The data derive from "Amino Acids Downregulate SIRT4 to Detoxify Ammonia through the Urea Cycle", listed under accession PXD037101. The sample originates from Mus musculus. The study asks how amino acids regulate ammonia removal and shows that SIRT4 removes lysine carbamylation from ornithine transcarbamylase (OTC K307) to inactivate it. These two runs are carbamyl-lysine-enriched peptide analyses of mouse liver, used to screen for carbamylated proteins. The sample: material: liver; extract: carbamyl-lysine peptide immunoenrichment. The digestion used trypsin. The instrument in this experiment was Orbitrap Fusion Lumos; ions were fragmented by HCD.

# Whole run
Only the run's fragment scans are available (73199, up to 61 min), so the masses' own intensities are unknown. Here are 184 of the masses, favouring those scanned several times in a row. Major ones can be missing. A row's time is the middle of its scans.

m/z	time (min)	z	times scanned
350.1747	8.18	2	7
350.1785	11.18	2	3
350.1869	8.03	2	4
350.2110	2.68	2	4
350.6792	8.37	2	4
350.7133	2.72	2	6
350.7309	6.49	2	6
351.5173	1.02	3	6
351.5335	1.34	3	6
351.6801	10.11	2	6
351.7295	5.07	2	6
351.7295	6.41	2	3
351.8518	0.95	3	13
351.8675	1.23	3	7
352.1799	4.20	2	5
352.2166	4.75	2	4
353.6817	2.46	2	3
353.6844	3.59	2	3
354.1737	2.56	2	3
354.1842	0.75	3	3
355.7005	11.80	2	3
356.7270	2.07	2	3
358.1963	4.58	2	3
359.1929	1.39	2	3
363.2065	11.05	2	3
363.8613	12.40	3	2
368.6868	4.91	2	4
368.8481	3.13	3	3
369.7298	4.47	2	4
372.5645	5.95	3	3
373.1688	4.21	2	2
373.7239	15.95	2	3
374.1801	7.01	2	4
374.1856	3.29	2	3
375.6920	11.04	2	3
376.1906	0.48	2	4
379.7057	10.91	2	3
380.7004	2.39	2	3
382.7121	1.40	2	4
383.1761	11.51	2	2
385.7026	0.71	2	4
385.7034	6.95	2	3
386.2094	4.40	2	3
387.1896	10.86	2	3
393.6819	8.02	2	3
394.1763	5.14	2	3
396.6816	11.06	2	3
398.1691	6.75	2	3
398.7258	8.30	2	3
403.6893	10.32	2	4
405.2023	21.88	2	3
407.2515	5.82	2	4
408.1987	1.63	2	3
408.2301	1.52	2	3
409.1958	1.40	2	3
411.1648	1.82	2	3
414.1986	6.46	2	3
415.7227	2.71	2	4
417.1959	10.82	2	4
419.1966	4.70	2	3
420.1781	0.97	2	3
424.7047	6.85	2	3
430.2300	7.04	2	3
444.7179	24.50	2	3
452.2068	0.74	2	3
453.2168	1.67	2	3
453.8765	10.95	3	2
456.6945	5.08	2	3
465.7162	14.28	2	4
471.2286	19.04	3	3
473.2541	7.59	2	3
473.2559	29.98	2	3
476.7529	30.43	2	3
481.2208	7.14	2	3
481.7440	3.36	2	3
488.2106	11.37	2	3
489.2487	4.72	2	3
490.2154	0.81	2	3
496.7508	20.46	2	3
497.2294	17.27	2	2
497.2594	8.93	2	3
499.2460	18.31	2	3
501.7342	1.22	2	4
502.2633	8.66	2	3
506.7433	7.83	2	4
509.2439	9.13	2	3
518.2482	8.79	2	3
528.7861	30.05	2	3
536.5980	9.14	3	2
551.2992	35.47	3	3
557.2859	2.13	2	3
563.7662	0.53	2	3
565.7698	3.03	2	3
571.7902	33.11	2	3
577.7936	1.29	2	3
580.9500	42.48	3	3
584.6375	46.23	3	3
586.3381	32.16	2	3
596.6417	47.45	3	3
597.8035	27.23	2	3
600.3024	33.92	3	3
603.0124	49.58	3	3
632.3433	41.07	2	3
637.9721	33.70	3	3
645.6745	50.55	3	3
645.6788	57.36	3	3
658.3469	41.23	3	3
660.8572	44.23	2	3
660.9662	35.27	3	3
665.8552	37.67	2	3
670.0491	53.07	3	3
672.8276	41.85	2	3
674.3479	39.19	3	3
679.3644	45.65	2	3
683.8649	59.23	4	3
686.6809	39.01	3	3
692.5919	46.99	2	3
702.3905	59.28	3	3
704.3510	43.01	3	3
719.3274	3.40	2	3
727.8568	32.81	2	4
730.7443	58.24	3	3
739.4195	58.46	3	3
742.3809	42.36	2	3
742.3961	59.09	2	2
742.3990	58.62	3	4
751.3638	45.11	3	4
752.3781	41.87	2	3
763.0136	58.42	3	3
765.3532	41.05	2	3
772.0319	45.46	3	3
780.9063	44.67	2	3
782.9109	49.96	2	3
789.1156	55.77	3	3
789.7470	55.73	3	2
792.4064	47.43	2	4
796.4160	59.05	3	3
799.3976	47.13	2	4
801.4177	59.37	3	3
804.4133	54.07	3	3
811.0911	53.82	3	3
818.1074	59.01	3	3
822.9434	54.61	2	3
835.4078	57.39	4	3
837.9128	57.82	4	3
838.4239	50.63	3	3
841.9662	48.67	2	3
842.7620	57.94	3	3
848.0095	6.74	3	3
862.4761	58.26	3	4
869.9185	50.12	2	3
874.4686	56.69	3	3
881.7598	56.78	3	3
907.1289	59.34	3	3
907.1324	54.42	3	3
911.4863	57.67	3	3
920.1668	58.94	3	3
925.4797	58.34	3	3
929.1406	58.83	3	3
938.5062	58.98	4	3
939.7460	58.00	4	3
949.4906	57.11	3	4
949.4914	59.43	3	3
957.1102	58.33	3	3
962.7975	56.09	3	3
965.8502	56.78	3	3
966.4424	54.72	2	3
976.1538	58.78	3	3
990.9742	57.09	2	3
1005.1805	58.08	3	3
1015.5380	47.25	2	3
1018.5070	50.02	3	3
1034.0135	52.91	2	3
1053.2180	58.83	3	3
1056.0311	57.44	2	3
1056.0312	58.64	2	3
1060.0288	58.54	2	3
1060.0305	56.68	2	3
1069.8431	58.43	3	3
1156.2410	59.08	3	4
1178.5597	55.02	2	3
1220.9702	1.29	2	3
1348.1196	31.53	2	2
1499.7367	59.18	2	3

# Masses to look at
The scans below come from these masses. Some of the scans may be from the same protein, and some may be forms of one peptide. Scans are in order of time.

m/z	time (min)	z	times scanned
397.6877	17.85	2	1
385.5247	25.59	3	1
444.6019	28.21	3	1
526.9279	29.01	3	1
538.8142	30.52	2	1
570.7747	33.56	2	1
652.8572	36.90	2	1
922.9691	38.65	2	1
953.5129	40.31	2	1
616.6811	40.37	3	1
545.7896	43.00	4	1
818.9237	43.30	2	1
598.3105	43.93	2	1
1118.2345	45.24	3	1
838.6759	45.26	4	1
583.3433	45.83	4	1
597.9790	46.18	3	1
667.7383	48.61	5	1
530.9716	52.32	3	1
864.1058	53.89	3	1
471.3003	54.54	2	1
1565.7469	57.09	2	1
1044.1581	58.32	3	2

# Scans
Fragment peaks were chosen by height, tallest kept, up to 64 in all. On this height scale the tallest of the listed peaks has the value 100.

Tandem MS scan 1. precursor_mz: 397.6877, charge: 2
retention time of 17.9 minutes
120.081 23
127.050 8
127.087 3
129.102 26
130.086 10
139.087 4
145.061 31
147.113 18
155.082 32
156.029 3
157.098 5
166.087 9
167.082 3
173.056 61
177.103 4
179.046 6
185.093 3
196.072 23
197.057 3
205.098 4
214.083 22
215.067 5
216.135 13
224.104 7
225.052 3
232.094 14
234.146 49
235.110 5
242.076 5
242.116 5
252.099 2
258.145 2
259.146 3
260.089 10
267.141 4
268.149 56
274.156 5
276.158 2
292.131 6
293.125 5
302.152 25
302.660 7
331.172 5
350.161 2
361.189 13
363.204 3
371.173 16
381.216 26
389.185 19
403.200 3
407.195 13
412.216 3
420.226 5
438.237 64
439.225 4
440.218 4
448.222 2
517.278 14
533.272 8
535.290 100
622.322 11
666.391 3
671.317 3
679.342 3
Ions assigned:
y1	147.113
y2	234.146
y3	381.216
y4	438.237
y5	535.290
y5^2	268.149
y6	622.322
y7	679.342
b2	173.056
b3	260.089
y1-H2O	129.102
y1-NH3	130.086
y2-H2O	216.135
y3-H2O	363.204
y4-H2O	420.226
y5-H2O	517.278
y5-H2O^2	259.146
y6-H2O^2	302.660
y7-H2O^2	331.172
b3-H2O	242.076
a2	145.061
a3	232.094
internal PG-CO	127.087
internal PG	155.082
internal SP-CO	157.098
internal SP-H2O	167.082
internal GF-CO	177.103
internal SP	185.093
internal GF	205.098
internal GSP-H2O	224.104
internal FS	235.110
internal GSP	242.116
internal GFS	292.131
internal PGF	302.152
internal SPGF	389.185
imm F	120.081
Interpretation: DGSPGFSK
Certainty: high, 99%
Source protein: Glycine N-methyltransferase (Gnmt, Q9QXF8)

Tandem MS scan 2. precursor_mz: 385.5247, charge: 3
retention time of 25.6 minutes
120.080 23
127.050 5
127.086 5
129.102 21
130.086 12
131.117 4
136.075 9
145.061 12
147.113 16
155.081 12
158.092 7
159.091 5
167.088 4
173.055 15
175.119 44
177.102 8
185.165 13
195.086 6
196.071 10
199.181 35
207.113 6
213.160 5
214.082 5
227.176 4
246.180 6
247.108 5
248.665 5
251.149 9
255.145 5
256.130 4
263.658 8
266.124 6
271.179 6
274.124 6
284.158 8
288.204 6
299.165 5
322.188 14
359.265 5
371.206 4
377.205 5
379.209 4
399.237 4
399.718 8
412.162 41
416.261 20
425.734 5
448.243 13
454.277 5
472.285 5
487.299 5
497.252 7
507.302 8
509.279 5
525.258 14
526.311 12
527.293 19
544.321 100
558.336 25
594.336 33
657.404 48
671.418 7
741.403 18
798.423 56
Against scan 1, the neutral mass is about 360.19 Da heavier. Shared peaks include that scan's b2. Shifted by that mass, divided by the ion's charge: scan 1's y1 to 507.302 (y3 here), y2 to 594.336 (y4 here), y3 to 741.403 (y5 here), y4 to 798.423 (y6 here), y5^2 to 448.243 (y7^2 here).
Ions assigned:
y1	175.119
y2	322.188
y3	507.302
y4	594.336
y5	741.403
y5^2	371.206
y6	798.423
y6^2	399.718
y7^2	448.243
y7^3	299.165
b2	173.055
y1-NH3	158.092
a2	145.061
imm F	120.080
Interpretation: DGSPGFSK[+57.0215]FR
Certainty: medium, 75%
Lower-ranked matches: another sequence or form - very low, 25%
Source protein: Glycine N-methyltransferase (Gnmt, Q9QXF8), if the peptide is right

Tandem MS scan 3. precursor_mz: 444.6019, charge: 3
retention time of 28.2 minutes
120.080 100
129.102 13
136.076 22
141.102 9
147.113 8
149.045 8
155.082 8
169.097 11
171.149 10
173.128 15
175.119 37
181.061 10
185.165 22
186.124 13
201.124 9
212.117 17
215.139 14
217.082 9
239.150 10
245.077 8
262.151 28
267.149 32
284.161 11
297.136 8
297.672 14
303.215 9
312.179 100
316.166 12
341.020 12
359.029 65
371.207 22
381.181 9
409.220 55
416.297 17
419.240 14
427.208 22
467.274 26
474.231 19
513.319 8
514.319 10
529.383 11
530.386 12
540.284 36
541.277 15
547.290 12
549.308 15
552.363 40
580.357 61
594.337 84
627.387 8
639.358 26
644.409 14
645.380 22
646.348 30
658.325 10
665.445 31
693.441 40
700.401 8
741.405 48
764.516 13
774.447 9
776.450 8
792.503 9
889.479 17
Ions assigned:
y1	175.119
y2	312.179
y3	427.208
y4	540.284
y5	639.358
b5	467.274
b6	580.357
b7	693.441
b8	792.503
b2-NH3	239.150
b2-NH3^2	120.080
a6	552.363
a7	665.445
a8	764.516
Interpretation: VRPGGLLVIDHR
Certainty: high, 99%
Source protein: Glycine N-methyltransferase (Gnmt, Q9QXF8)

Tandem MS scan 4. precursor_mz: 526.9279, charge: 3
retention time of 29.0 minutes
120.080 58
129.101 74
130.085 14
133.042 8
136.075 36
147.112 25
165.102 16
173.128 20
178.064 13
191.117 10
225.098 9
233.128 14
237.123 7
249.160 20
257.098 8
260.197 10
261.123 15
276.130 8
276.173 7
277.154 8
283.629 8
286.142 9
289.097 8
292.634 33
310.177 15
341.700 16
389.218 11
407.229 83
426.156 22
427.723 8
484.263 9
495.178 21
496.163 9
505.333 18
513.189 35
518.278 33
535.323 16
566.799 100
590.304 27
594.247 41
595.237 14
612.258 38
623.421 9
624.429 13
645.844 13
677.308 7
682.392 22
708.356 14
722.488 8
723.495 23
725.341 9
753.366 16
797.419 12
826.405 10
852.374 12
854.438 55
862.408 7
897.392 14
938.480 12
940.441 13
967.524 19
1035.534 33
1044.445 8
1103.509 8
Ions assigned:
y1	147.112
y2	310.177
y3	407.229
y4	535.323
y5	682.392
y5^2	341.700
y6	797.419
y7	854.438
y7^2	427.723
y8	967.524
y8^2	484.263
y11^2	645.844
b2	289.097
b3	426.156
b4	513.189
b4^2	257.098
b5	612.258
b6	725.341
b8	897.392
b9	1044.445
y1-H2O	129.101
y1-NH3	130.085
y3-H2O	389.218
b4-H2O	495.178
b4-NH3	496.163
b5-H2O	594.247
b5-NH3	595.237
a1	133.042
internal HS	225.098
internal PY-CO	233.128
internal PY	261.123
internal FK	276.173
internal LGD	286.142
imm F	120.080
imm Y	136.075
Interpretation: C[+57.0215]QHSVLGDFKPYK
Certainty: high, 99%
Source protein: Glycine N-methyltransferase (Gnmt, Q9QXF8)

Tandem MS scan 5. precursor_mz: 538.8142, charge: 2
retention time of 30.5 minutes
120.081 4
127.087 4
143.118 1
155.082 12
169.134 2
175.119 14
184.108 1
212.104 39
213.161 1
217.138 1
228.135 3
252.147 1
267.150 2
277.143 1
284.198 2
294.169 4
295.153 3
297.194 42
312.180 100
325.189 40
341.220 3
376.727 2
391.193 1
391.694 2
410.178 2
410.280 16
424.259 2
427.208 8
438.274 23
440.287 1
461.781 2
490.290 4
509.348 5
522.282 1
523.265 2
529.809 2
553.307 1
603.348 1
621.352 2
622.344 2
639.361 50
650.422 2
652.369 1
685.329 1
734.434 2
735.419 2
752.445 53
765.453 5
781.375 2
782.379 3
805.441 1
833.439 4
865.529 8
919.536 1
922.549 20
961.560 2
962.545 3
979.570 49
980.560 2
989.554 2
Against scan 3, this peptide measures about 255.17 Da lighter. Shared peaks include that scan's y1, y2, y3 and y5. Shifted by that mass: that scan's b5 to 212.104 (b3 here), b6 to 325.189 (b4 here), b7 to 438.274 (b5 here).
Ions assigned:
y1	175.119
y2	312.180
y3	427.208
y5	639.361
y6	752.445
y6^2	376.727
y7	865.529
y8	922.549
y8^2	461.781
y9	979.570
y9^2	490.290
b2	155.082
b3	212.104
b4	325.189
b5	438.274
b7	650.422
b8	765.453
y2-H2O	294.169
y2-NH3	295.153
y3-NH3	410.178
y4-H2O	522.282
y4-NH3	523.265
y5-H2O	621.352
y6-H2O	734.434
y6-NH3	735.419
y7-H2O^2	424.259
y9-H2O	961.560
y9-NH3	962.545
a2	127.087
a3	184.108
a4	297.194
a5	410.280
parent-H2O^2	529.809
internal LV	213.161
internal GGL	228.135
internal GLL	284.198
internal GGLL	341.220
Interpretation: PGGLLVIDHR
Certainty: high, 99%
Source protein: Glycine N-methyltransferase (Gnmt, Q9QXF8)

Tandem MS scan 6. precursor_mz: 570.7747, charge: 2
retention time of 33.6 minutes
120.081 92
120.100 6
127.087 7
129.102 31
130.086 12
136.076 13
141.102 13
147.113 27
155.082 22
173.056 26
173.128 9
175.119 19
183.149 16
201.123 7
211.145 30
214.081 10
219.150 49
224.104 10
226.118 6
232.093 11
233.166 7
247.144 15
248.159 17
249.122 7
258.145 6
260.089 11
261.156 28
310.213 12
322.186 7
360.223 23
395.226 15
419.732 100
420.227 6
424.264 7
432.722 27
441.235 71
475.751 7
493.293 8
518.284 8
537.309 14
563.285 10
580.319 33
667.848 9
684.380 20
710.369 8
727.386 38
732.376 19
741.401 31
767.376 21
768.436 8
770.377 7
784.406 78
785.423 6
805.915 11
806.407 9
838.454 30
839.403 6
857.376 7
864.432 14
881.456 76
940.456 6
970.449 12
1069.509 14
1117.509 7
Relative to scan 1, this peptide measures about 346.17 Da heavier. Shared peaks include that scan's b2 and b3. Moved by the same mass: that scan's y1 to 493.293 (y3 here), y2 to 580.319 (y4 here), y3 to 727.386 (y5 here), y4 to 784.406 (y6 here), y5 to 881.456 (y7 here).
Ions assigned:
y1	175.119
y2	322.186
y3	493.293
y4	580.319
y5	727.386
y6	784.406
y7	881.456
y7^2	441.235
b2	173.056
b3	260.089
y4-NH3	563.285
y5-NH3	710.369
y6-NH3	767.376
y7-NH3	864.432
y7-NH3^2	432.722
y8-H2O^2	475.751
a3	232.093
internal PG-CO	127.087
internal PG	155.082
imm F	120.081
Interpretation: DGSPGFSK[+43.0058]FR
Certainty: fairly high, 90%
Source protein: Glycine N-methyltransferase (Gnmt, Q9QXF8)

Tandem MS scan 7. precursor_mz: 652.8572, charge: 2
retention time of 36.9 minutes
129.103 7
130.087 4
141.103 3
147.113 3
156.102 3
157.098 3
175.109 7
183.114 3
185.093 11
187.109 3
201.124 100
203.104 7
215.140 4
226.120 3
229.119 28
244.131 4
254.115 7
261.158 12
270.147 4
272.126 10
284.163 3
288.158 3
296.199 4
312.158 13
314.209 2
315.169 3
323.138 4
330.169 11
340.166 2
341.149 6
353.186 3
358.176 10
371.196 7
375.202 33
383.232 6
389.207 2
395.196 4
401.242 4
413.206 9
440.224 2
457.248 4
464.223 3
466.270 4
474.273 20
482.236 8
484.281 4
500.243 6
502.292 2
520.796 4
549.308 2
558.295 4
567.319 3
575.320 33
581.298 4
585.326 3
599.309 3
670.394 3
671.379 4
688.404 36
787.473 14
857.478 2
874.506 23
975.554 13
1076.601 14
Ions assigned:
y1	147.113
y2	261.158
y3	375.202
y4	474.273
y5	575.320
y6	688.404
y7	787.473
y8	874.506
y9	975.554
y10	1076.601
b2	229.119
b3	330.169
y1-H2O	129.103
y1-NH3	130.087
y2-NH3	244.131
y3-NH3	358.176
y4-NH3	457.248
y5-NH3	558.295
y6-H2O	670.394
y6-NH3	671.379
y8-NH3	857.478
b3-H2O	312.158
b4-H2O	413.206
b5-H2O	500.243
b6-H2O	599.309
a2	201.124
internal TT-CO	175.109
internal TT-H2O	185.093
internal SV	187.109
internal TT	203.104
internal IT	215.140
internal TSV-H2O	270.147
internal TSV	288.158
internal VLT-H2O	296.199
internal VLT	314.209
internal TVN	315.169
internal TTSV	389.207
internal TSVL	401.242
Interpretation: DITTSVLTVNNK
Certainty: high, 99%
Source protein: Glycine N-methyltransferase (Gnmt, Q9QXF8)

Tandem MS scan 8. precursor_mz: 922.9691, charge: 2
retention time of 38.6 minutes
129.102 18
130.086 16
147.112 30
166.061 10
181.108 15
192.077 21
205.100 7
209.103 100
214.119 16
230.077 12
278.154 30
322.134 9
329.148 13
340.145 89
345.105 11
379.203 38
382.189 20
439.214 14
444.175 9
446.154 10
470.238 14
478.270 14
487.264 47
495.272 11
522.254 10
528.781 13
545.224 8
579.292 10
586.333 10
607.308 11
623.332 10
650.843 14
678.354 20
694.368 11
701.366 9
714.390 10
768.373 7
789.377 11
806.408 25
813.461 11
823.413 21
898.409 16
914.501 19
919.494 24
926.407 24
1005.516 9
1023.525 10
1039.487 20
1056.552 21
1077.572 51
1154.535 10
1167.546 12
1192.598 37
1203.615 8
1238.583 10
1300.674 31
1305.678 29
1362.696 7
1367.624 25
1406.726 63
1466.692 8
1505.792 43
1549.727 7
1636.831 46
Ions assigned:
y5	487.264
y6	586.333
y7	714.390
y8	813.461
y9	914.501
y10	1077.572
y11	1192.598
y12	1305.678
y13	1406.726
y14	1505.792
y15	1636.831
b2	209.103
b3	340.145
b4	439.214
b7	768.373
y5-NH3	470.238
b3-H2O	322.134
b5-H2O	522.254
a2	181.108
Interpretation: AHMVTLDYTVQVPGTGR
Certainty: high, 99%
Source protein: Glycine N-methyltransferase (Gnmt, Q9QXF8)

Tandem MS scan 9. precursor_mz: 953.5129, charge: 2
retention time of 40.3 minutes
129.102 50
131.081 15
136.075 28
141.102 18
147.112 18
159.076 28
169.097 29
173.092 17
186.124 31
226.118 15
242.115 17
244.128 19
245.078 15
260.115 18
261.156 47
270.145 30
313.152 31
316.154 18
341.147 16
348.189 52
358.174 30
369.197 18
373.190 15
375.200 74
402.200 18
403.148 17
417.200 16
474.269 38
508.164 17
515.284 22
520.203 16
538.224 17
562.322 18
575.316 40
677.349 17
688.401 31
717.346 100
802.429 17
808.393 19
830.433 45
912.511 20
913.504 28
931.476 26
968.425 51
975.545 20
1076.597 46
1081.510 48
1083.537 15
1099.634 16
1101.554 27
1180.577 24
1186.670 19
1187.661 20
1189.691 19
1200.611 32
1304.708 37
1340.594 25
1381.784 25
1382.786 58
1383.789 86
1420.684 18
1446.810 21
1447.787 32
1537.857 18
Compared with scan 7, the neutral mass is about 601.31 Da heavier. Recurring here: that scan's y1, y2, y3, y4, y5, y6, y9 and y10. Moved by the same mass: scan 7's b2 to 830.433 (b7 here), b3 to 931.476 (b8 here).
Ions assigned:
y1	147.112
y2	261.156
y3	375.200
y4	474.269
y5	575.316
y6	688.401
y9	975.545
y10	1076.597
y11	1189.691
y12	1304.708
b3	316.154
b4	417.200
b6	717.346
b7	830.433
b8	931.476
y1-H2O	129.102
y2-NH3	244.128
y3-NH3	358.174
b10-H2O	1101.554
b11-H2O	1200.611
a7	802.429
internal TK[+57.0215]D	402.200
internal DLTK[+57.0215]	515.284
Interpretation: SDLTK[+57.0215]DITTSVLTVNNK
Certainty: fairly high, 90%
Source protein: Glycine N-methyltransferase (Gnmt, Q9QXF8)

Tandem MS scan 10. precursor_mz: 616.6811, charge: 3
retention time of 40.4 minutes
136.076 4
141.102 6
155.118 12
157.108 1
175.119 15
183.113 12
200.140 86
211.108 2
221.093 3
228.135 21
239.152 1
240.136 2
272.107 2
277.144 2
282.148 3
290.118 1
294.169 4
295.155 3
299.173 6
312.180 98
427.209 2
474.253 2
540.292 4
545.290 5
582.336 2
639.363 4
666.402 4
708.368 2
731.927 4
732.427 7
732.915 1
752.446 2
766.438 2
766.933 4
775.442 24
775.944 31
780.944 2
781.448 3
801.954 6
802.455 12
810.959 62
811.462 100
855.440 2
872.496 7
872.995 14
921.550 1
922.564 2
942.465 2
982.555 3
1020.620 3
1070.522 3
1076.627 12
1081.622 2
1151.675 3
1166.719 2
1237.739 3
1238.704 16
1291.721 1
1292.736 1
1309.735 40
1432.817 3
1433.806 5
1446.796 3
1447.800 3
Against scan 3, this peptide measures about 516.24 Da heavier. Shared peaks include scan 3's y1, y2, y3, y4 and y5.
Ions assigned:
y1	175.119
y2	312.180
y3	427.209
y4	540.292
y5	639.363
y6	752.446
y8	922.564
y10	1076.627
y12^2	666.402
y13^2	731.927
y14^2	775.442
y15^2	810.959
b2	228.135
b3	299.173
y1-H2O	157.108
y2-H2O	294.169
y2-NH3	295.155
y14-H2O^2	766.438
y14-NH3^2	766.933
y15-H2O^2	801.954
y15-NH3^2	802.455
b2-NH3	211.108
b3-NH3	282.148
b13-NH3	1291.721
a2	200.140
internal ASM-H2O	272.107
internal ASM	290.118
internal SMVR	474.253
y13^2+i	732.427
y14^2+i	775.944
y15^2+i	811.462
b13-NH3+i	1292.736
Interpretation: NIASMVRPGGLLVIDHR
Certainty: high, 99%
Source protein: Glycine N-methyltransferase (Gnmt, Q9QXF8)

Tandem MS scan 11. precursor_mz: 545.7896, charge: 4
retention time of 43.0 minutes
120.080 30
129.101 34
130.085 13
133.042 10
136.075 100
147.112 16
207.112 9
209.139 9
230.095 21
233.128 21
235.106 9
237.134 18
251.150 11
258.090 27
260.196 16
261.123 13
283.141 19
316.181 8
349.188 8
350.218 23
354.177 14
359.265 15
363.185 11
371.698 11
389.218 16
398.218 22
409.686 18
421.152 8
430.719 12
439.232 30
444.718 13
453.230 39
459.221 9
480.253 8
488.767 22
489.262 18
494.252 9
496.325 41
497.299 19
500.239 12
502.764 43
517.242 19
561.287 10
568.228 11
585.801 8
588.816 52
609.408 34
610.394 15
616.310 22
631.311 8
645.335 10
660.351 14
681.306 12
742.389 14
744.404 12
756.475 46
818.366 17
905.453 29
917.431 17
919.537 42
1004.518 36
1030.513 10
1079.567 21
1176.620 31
Ions assigned:
y1	147.112
y2	260.196
y3	359.265
y4	496.325
y5	609.408
y6	756.475
y7	919.537
y8	1079.567
y9	1176.620
y9^2	588.816
y11^3	480.253
b2	261.123
b3	389.218
b7	742.389
b7^2	371.698
b8	905.453
b8^2	453.230
b9	1004.518
b9^2	502.764
b11^2	631.311
y1-H2O	129.101
y1-NH3	130.085
b7-NH3^2	363.185
b8-NH3^2	444.718
b9-NH3^2	494.252
a2	233.128
internal AY-CO	207.112
internal HV-CO	209.139
internal PC[+57.0215]-CO	230.095
internal AY	235.106
internal HV	237.134
internal IH	251.150
internal PC[+57.0215]	258.090
internal PGQ	283.141
internal IHV	350.218
internal PGQA	354.177
internal FIH	398.218
internal PC[+57.0215]Y	421.152
internal PGQAY	517.242
internal PGQAYV	616.310
internal PC[+57.0215]YFI	681.306
internal PC[+57.0215]YFIH	818.366
imm F	120.080
imm C(cam)	133.042
imm Y	136.075
Interpretation: PYKPGQAYVPC[+57.0215]YFIHVLK
Certainty: high, 99%
Source protein: Glycine N-methyltransferase (Gnmt, Q9QXF8)

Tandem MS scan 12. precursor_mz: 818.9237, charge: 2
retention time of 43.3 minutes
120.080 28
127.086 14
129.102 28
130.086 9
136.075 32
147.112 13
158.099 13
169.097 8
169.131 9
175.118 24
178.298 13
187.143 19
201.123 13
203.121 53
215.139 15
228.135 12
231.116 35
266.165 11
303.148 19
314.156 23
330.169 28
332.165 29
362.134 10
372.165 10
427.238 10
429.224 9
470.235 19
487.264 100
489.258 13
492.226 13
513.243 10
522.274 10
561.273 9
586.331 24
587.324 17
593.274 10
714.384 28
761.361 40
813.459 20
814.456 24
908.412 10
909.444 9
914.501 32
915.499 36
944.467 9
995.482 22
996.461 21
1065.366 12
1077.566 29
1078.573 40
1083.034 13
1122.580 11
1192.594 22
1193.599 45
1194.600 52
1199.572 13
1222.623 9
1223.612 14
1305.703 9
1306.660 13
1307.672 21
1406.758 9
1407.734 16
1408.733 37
Relative to scan 8, the neutral mass is about 208.09 Da lighter. Shared peaks include that scan's y5, y6, y7, y8, y9, y10, y11 and y12. Moved by the same mass: that scan's b4 to 231.116 (b2 here).
Ions assigned:
y1	175.118
y5	487.264
y6	586.331
y7	714.384
y8	813.459
y9	914.501
y10	1077.566
y11	1192.594
y12	1305.703
b2	231.116
b3	332.165
y5-NH3	470.235
b3-H2O	314.156
b4-H2O	427.238
a2	203.121
internal TLD	330.169
imm Y	136.075
y9+i	915.499
Interpretation: MVTLDYTVQVPGTGR
Certainty: high, 99%
Source protein: Glycine N-methyltransferase (Gnmt, Q9QXF8)

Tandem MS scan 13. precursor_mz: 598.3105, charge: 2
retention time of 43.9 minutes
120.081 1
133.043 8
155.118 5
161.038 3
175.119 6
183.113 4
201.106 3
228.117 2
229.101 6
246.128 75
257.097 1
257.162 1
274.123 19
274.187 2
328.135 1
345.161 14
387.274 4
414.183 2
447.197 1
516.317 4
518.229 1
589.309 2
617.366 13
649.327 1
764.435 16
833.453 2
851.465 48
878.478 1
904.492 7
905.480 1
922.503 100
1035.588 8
Ions assigned:
y1	175.119
y2	274.187
y3	387.274
y4	516.317
y5	617.366
y6	764.435
y7	851.465
y8	922.503
y9	1035.588
b2	274.123
b3	345.161
y2-NH3	257.162
y7-H2O	833.453
y8-H2O	904.492
y8-NH3	905.480
b4-H2O	414.183
a1	133.043
a2	246.128
parent-H2O^2	589.309
imm F	120.081
Interpretation: C[+57.0215]LASFTELVR
Certainty: high, 99%
Source protein: Glycine N-methyltransferase (Gnmt, Q9QXF8)

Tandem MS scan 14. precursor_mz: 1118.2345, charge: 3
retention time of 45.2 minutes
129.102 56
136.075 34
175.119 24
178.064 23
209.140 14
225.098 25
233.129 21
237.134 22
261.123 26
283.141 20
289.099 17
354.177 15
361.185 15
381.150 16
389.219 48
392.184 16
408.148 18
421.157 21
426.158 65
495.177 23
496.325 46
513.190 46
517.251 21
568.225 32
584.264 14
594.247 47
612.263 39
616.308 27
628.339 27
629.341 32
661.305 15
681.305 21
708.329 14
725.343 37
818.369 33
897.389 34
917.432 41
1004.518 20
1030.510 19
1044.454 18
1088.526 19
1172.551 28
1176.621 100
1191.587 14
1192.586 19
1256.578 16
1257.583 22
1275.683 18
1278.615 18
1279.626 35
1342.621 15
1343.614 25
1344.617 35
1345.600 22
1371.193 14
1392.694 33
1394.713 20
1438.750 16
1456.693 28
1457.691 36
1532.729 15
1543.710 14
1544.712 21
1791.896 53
Ions assigned:
y4	496.325
y9	1176.621
y10	1275.683
y11	1438.750
y15	1791.896
b2	289.099
b3	426.158
b4	513.190
b5	612.263
b6	725.343
b8	897.389
b9	1044.454
b10	1172.551
b19^2	1088.526
y1-H2O	129.102
b3-H2O	408.148
b4-H2O	495.177
b5-H2O	594.247
b12-NH3^2	708.329
b13-NH3	1543.710
a5	584.264
internal PGQ	283.141
internal PGQA	354.177
internal KPY	389.219
internal PC[+57.0215]Y	421.157
internal PC[+57.0215]YF	568.225
internal PGQAYV	616.308
internal PC[+57.0215]YFI	681.305
internal PC[+57.0215]YFIH	818.369
imm Y	136.075
b13-NH3+i	1544.712
Interpretation: C[+57.0215]QHSVLGDFKPYKPGQAYVPC[+57.0215]YFIHVLK selected as M+1
Certainty: fairly high, 90%
Source protein: Glycine N-methyltransferase (Gnmt, Q9QXF8)

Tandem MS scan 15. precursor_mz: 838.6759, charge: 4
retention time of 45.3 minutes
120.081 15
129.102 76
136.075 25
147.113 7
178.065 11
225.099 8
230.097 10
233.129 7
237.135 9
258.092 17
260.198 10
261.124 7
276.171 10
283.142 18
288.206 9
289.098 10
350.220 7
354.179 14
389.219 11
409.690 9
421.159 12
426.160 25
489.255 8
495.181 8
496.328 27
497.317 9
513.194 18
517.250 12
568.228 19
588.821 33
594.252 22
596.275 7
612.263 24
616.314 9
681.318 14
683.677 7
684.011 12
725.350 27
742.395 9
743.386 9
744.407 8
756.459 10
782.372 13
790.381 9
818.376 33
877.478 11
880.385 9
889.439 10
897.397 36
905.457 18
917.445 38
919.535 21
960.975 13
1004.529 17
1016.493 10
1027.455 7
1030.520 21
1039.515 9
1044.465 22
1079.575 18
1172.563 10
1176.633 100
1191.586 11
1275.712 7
Compared with scan 11, the neutral mass is about 1171.55 Da heavier. Shared peaks include scan 11's y1, y2, y4, y7, y8, y9 and y9^2.
Ions assigned:
y1	147.113
y2	260.198
y4	496.328
y7	919.535
y8	1079.575
y9	1176.633
y9^2	588.821
y10	1275.712
b2	289.098
b3	426.160
b4	513.194
b5	612.263
b6	725.350
b7	782.372
b8	897.397
b9	1044.465
b10	1172.563
y1-H2O	129.102
b4-H2O	495.181
b5-H2O	594.252
b8-NH3	880.385
b9-NH3	1027.455
internal HS	225.099
internal PC[+57.0215]-CO	230.097
internal PY-CO	233.129
internal HV	237.135
internal PC[+57.0215]	258.092
internal PY	261.124
internal FK	276.171
internal PGQ	283.142
internal IHV	350.220
internal PGQA	354.179
internal PC[+57.0215]Y	421.159
internal PC[+57.0215]YF	568.228
internal PGQAYV	616.314
internal PC[+57.0215]YFI	681.318
internal PC[+57.0215]YFIH	818.376
imm F	120.081
imm Y	136.075
Interpretation: C[+57.0215]QHSVLGDFKPYKPGQAYVPC[+57.0215]YFIHVLK
Certainty: high, 99%
Source protein: Glycine N-methyltransferase (Gnmt, Q9QXF8)

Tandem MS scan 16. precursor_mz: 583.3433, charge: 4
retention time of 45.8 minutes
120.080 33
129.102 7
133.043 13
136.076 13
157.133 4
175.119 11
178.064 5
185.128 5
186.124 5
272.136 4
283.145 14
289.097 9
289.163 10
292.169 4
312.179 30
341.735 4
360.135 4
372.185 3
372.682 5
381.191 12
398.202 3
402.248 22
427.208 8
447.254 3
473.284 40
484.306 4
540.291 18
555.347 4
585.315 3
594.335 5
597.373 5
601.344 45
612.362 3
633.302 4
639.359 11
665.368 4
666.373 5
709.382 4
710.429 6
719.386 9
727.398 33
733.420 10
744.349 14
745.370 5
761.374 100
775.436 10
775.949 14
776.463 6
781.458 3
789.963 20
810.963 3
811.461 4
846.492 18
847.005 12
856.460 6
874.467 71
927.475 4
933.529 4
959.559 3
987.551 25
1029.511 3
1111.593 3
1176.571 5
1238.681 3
Against scan 10, this peptide measures about 482.32 Da heavier. Shared peaks include that scan's y1, y2, y3, y4, y5, y14^2 and y15^2.
Ions assigned:
y1	175.119
y2	312.179
y3	427.208
y4	540.291
y5	639.359
y14^2	775.436
y15^2	810.963
b2	185.128
b5	597.373
b14^2	733.420
b15^2	789.963
b15-NH3^2	781.458
a2	157.133
y15^2+i	811.461
Interpretation: LALK[+57.0215]NIASMVRPGGLLVIDHR
Certainty: medium, 75%
Lower-ranked matches: another sequence or form - very low, 25%
Source protein: Glycine N-methyltransferase (Gnmt, Q9QXF8), if the peptide is right

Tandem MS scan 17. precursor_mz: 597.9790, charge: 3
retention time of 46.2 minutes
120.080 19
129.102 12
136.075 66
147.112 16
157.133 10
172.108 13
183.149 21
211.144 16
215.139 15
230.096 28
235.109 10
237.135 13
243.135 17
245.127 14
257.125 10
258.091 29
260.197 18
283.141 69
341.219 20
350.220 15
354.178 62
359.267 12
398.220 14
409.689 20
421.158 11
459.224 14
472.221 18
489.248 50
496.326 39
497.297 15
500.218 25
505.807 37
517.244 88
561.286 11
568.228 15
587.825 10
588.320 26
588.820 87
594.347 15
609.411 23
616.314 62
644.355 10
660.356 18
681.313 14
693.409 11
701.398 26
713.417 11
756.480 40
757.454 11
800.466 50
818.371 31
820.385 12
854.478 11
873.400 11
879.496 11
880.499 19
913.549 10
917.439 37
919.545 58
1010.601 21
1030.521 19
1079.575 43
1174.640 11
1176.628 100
Against scan 11, the neutral mass is about 388.21 Da lighter. Shared peaks include scan 11's y3, y4, y5, y6, y7, y8, y9 and y9^2. Moved by the same mass: that scan's b7 to 354.178 (b4 here), b8 to 517.244 (b5 here), b9 to 616.314 (b6 here).
Ions assigned:
y1	147.112
y2	260.197
y3	359.267
y4	496.326
y5	609.411
y6	756.480
y7	919.545
y8	1079.575
y9	1176.628
y9^2	588.820
b3	283.141
b4	354.178
b5	517.244
b6	616.314
b8	873.400
y1-H2O	129.102
b5-NH3	500.218
a5	489.248
a6	588.320
internal PC[+57.0215]-CO	230.096
internal AY	235.109
internal HV	237.135
internal GQA	257.125
internal PC[+57.0215]	258.091
internal IHV	350.220
internal FIH	398.220
internal PC[+57.0215]Y	421.158
internal YFIH	561.286
internal PC[+57.0215]YF	568.228
internal PC[+57.0215]YFI	681.313
internal PC[+57.0215]YFIH	818.371
imm F	120.080
imm Y	136.075
Interpretation: PGQAYVPC[+57.0215]YFIHVLK
Certainty: high, 99%
Source protein: Glycine N-methyltransferase (Gnmt, Q9QXF8)

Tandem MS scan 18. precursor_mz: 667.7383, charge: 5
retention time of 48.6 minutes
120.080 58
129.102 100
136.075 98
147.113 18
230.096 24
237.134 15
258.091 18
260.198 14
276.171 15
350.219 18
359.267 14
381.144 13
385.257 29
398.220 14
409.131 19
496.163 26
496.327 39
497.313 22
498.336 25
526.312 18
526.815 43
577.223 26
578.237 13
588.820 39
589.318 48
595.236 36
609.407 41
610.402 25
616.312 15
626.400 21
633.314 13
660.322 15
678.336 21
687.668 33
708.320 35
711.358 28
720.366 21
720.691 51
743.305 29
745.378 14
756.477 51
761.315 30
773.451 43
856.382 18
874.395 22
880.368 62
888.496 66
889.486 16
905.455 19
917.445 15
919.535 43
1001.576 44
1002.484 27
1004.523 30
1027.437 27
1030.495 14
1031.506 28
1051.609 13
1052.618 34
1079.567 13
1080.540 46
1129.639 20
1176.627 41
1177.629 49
Compared with scan 15, this peptide measures about 17.02 Da lighter. The peaks in common include that scan's y1, y2, y4, y7, y8, y9 and y9^2. Moved by the same mass: that scan's b3 to 409.131, b4 to 496.163, b5 to 595.236, b6 to 708.320, b8 to 880.368.
Ions assigned:
y1	147.113
y2	260.198
y3	359.267
y4	496.327
y5	609.407
y6	756.477
y7	919.535
y8	1079.567
y9	1176.627
y9^2	588.820
b3	409.131
b4	496.163
b5	595.236
b6	708.320
b8	880.368
b9	1027.437
b18^2	1030.495
y1-H2O	129.102
y11-NH3^2	711.358
b5-H2O	577.223
internal IHV	350.219
internal FIH	398.220
internal PGQAYV	616.312
imm F	120.080
imm Y	136.075
y9^2+i	589.318
y9+i	1177.629
Interpretation: C[+57.0215]Q[-17.0265]HSVLGDFKPYKPGQAYVPC[+57.0215]YFIHVLK
Certainty: medium, 75%
Lower-ranked matches: another sequence or form - very low, 25%
Source protein: Glycine N-methyltransferase (Gnmt, Q9QXF8), if the peptide is right

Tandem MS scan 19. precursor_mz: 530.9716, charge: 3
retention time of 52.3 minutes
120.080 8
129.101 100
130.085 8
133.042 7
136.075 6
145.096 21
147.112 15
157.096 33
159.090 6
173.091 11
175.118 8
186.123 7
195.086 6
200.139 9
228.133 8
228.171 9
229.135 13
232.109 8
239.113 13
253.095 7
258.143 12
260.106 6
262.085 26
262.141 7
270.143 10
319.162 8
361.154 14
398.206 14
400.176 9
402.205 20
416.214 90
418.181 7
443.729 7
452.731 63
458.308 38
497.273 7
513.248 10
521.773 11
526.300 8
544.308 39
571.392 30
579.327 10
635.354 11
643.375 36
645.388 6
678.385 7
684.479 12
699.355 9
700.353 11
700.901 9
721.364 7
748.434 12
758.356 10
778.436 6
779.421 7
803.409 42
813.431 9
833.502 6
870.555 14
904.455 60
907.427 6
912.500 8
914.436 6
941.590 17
Ions assigned:
y1	175.118
y4	458.308
y5	571.392
y6	684.479
y7	870.555
y8	941.590
y10^2	645.388
b2	173.091
b7	907.427
y11-H2O^2	700.901
a2	145.096
imm Y	136.075
imm W	159.090
Interpretation: TAEYK[+57.0215]AWLLGLLR
Certainty: medium, 75%
Lower-ranked matches: another sequence or form - very low, 25%
Source protein: Glycine N-methyltransferase (Gnmt, Q9QXF8), if the peptide is right

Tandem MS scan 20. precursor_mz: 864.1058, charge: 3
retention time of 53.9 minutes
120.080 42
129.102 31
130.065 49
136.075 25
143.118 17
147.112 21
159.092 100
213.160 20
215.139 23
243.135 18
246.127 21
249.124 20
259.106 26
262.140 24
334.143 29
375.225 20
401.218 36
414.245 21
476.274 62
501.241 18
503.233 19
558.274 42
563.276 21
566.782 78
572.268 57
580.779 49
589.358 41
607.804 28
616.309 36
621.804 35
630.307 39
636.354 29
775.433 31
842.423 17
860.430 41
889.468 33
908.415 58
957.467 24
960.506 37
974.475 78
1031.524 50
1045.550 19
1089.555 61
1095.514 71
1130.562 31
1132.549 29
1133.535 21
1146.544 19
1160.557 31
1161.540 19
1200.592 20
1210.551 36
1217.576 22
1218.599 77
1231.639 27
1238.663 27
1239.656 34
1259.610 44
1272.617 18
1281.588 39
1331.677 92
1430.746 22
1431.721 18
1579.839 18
Ions assigned:
y1	147.112
y2	262.140
y3	375.225
y4	476.274
y5	589.358
y6	775.433
y7	889.468
y8	960.506
y9	1089.555
y10	1218.599
y11	1331.677
y12	1430.746
y20^2	1217.576
b3	414.245
b7	860.430
b8	974.475
b9	1160.557
b9^2	580.779
b10	1259.610
b10^2	630.307
y1-H2O	129.102
y10-H2O	1200.592
b7-H2O	842.423
b9-NH3^2	572.268
b10-NH3^2	621.804
a9	1132.549
internal VI	213.160
internal LT	215.139
internal IE	243.135
internal WLT	401.218
imm F	120.080
imm W	159.092
Interpretation: RKEPSFDNWVIEEANWLTLDK
Certainty: high, 99%
Source protein: Glycine N-methyltransferase (Gnmt, Q9QXF8)

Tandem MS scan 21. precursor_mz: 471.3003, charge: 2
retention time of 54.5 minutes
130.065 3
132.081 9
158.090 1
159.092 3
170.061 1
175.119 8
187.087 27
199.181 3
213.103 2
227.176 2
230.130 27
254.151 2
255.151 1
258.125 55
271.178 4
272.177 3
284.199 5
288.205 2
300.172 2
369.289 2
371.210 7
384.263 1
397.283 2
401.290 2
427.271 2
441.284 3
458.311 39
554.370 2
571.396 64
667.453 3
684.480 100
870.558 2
Ions assigned:
y1	175.119
y2	288.205
y3	401.290
y4	458.311
y5	571.396
y6	684.480
y7	870.558
b2	258.125
b3	371.210
y2-NH3	271.178
y3-NH3	384.263
y4-NH3	441.284
y5-NH3	554.370
y6-NH3	667.453
y7-NH3^2	427.271
a2	230.130
internal LL-CO	199.181
internal LL	227.176
internal WL-CO	272.177
internal LLG	284.199
internal WL	300.172
internal LLGL	397.283
imm W	159.092
Interpretation: AWLLGLLR
Certainty: high, 99%
Source protein: Glycine N-methyltransferase (Gnmt, Q9QXF8)

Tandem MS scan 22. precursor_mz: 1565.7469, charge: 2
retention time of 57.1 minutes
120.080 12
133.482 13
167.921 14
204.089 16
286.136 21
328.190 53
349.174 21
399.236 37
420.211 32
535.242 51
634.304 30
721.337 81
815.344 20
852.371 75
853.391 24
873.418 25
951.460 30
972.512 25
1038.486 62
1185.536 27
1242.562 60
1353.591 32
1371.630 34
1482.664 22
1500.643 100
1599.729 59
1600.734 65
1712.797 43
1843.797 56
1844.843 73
Ions assigned:
y3	349.174
y4	420.211
y5	535.242
y6	634.304
y7	721.337
y8	852.371
y9	951.460
y10	1038.486
y11	1185.536
y12	1242.562
y13	1371.630
y14	1500.643
y15	1599.729
y16	1712.797
b3	328.190
b9	873.418
y13-H2O	1353.591
y14-H2O	1482.664
imm F	120.080
y15+i	1600.734
Interpretation: VLDVAC[+57.0215]GTGVDSIMLVEEGFSVMSVDASDK
Certainty: fairly high, 90%
Source protein: Glycine N-methyltransferase (Gnmt, Q9QXF8)

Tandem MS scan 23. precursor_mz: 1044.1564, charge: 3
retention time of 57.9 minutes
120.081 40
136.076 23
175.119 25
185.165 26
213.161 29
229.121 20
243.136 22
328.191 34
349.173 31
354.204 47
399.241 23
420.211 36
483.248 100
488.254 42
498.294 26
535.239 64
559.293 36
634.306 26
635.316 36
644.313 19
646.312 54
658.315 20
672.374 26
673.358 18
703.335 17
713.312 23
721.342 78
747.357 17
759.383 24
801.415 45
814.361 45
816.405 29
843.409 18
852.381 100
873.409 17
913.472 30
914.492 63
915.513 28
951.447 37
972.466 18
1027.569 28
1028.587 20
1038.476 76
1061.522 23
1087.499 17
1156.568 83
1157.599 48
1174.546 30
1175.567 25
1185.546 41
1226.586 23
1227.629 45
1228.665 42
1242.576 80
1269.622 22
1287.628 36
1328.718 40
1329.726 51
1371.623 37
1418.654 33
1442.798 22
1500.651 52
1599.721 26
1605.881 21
The same neutral mass as scan 22, in a different charge state. The peaks in common include scan 22's y8, y9, y10, y11, y12, y13, y14 and y15.
Ions assigned:
y3	349.173
y4	420.211
y5	535.239
y6	634.306
y7	721.342
y8	852.381
y9	951.447
y10	1038.476
y11	1185.546
y12	1242.576
y13	1371.623
y14	1500.651
y15	1599.721
b2	213.161
b3	328.191
b5	498.294
b6	658.315
b8	816.405
b9	873.409
b10	972.466
b11	1087.499
b12	1174.546
b13	1287.628
b14	1418.654
y7-H2O	703.335
b13-H2O	1269.622
a2	185.165
internal LD	229.121
imm F	120.081
Interpretation: VLDVAC[+57.0215]GTGVDSIMLVEEGFSVMSVDASDK
Certainty: high, 99%
Source protein: Glycine N-methyltransferase (Gnmt, Q9QXF8)

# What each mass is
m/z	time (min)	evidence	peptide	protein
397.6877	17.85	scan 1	DGSPGFSK	Gnmt
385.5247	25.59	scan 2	DGSPGFSK[+57.0215]FR (uncertain)	Gnmt, if the peptide is right
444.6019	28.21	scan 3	VRPGGLLVIDHR	Gnmt
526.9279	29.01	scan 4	C[+57.0215]QHSVLGDFKPYK	Gnmt
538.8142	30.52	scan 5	PGGLLVIDHR	Gnmt
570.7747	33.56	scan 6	DGSPGFSK[+43.0058]FR	Gnmt
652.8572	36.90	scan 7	DITTSVLTVNNK	Gnmt
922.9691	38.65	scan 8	AHMVTLDYTVQVPGTGR	Gnmt
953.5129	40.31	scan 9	SDLTK[+57.0215]DITTSVLTVNNK	Gnmt
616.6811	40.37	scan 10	NIASMVRPGGLLVIDHR	Gnmt
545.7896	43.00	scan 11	PYKPGQAYVPC[+57.0215]YFIHVLK	Gnmt
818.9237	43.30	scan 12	MVTLDYTVQVPGTGR	Gnmt
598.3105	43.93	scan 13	C[+57.0215]LASFTELVR	Gnmt
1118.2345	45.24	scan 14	C[+57.0215]QHSVLGDFKPYKPGQAYVPC[+57.0215]YFIHVLK selected as M+1	Gnmt
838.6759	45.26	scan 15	C[+57.0215]QHSVLGDFKPYKPGQAYVPC[+57.0215]YFIHVLK	Gnmt
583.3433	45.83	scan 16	LALK[+57.0215]NIASMVRPGGLLVIDHR (uncertain)	Gnmt, if the peptide is right
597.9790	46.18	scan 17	PGQAYVPC[+57.0215]YFIHVLK	Gnmt
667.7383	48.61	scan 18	C[+57.0215]Q[-17.0265]HSVLGDFKPYKPGQAYVPC[+57.0215]YFIHVLK (uncertain)	Gnmt, if the peptide is right
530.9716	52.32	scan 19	TAEYK[+57.0215]AWLLGLLR (uncertain)	Gnmt, if the peptide is right
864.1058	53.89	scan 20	RKEPSFDNWVIEEANWLTLDK	Gnmt
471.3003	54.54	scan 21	AWLLGLLR	Gnmt
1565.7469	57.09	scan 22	VLDVAC[+57.0215]GTGVDSIMLVEEGFSVMSVDASDK	Gnmt
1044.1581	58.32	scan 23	VLDVAC[+57.0215]GTGVDSIMLVEEGFSVMSVDASDK	Gnmt

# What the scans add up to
- Scans 1, 3, 4, 5, 6, 7, 8, 9, 10, 11, 12, 13, 14, 15, 17, 20, 21, 22 and 23: 17 peptides of Glycine N-methyltransferase (Gnmt, Q9QXF8). These scans cover residues 47-54, 61-90, 103-123, 160-176, 197-240, 247-256 and 263-290 of its 293 residues. Scans 2, 16, 18 and 19 may belong here too.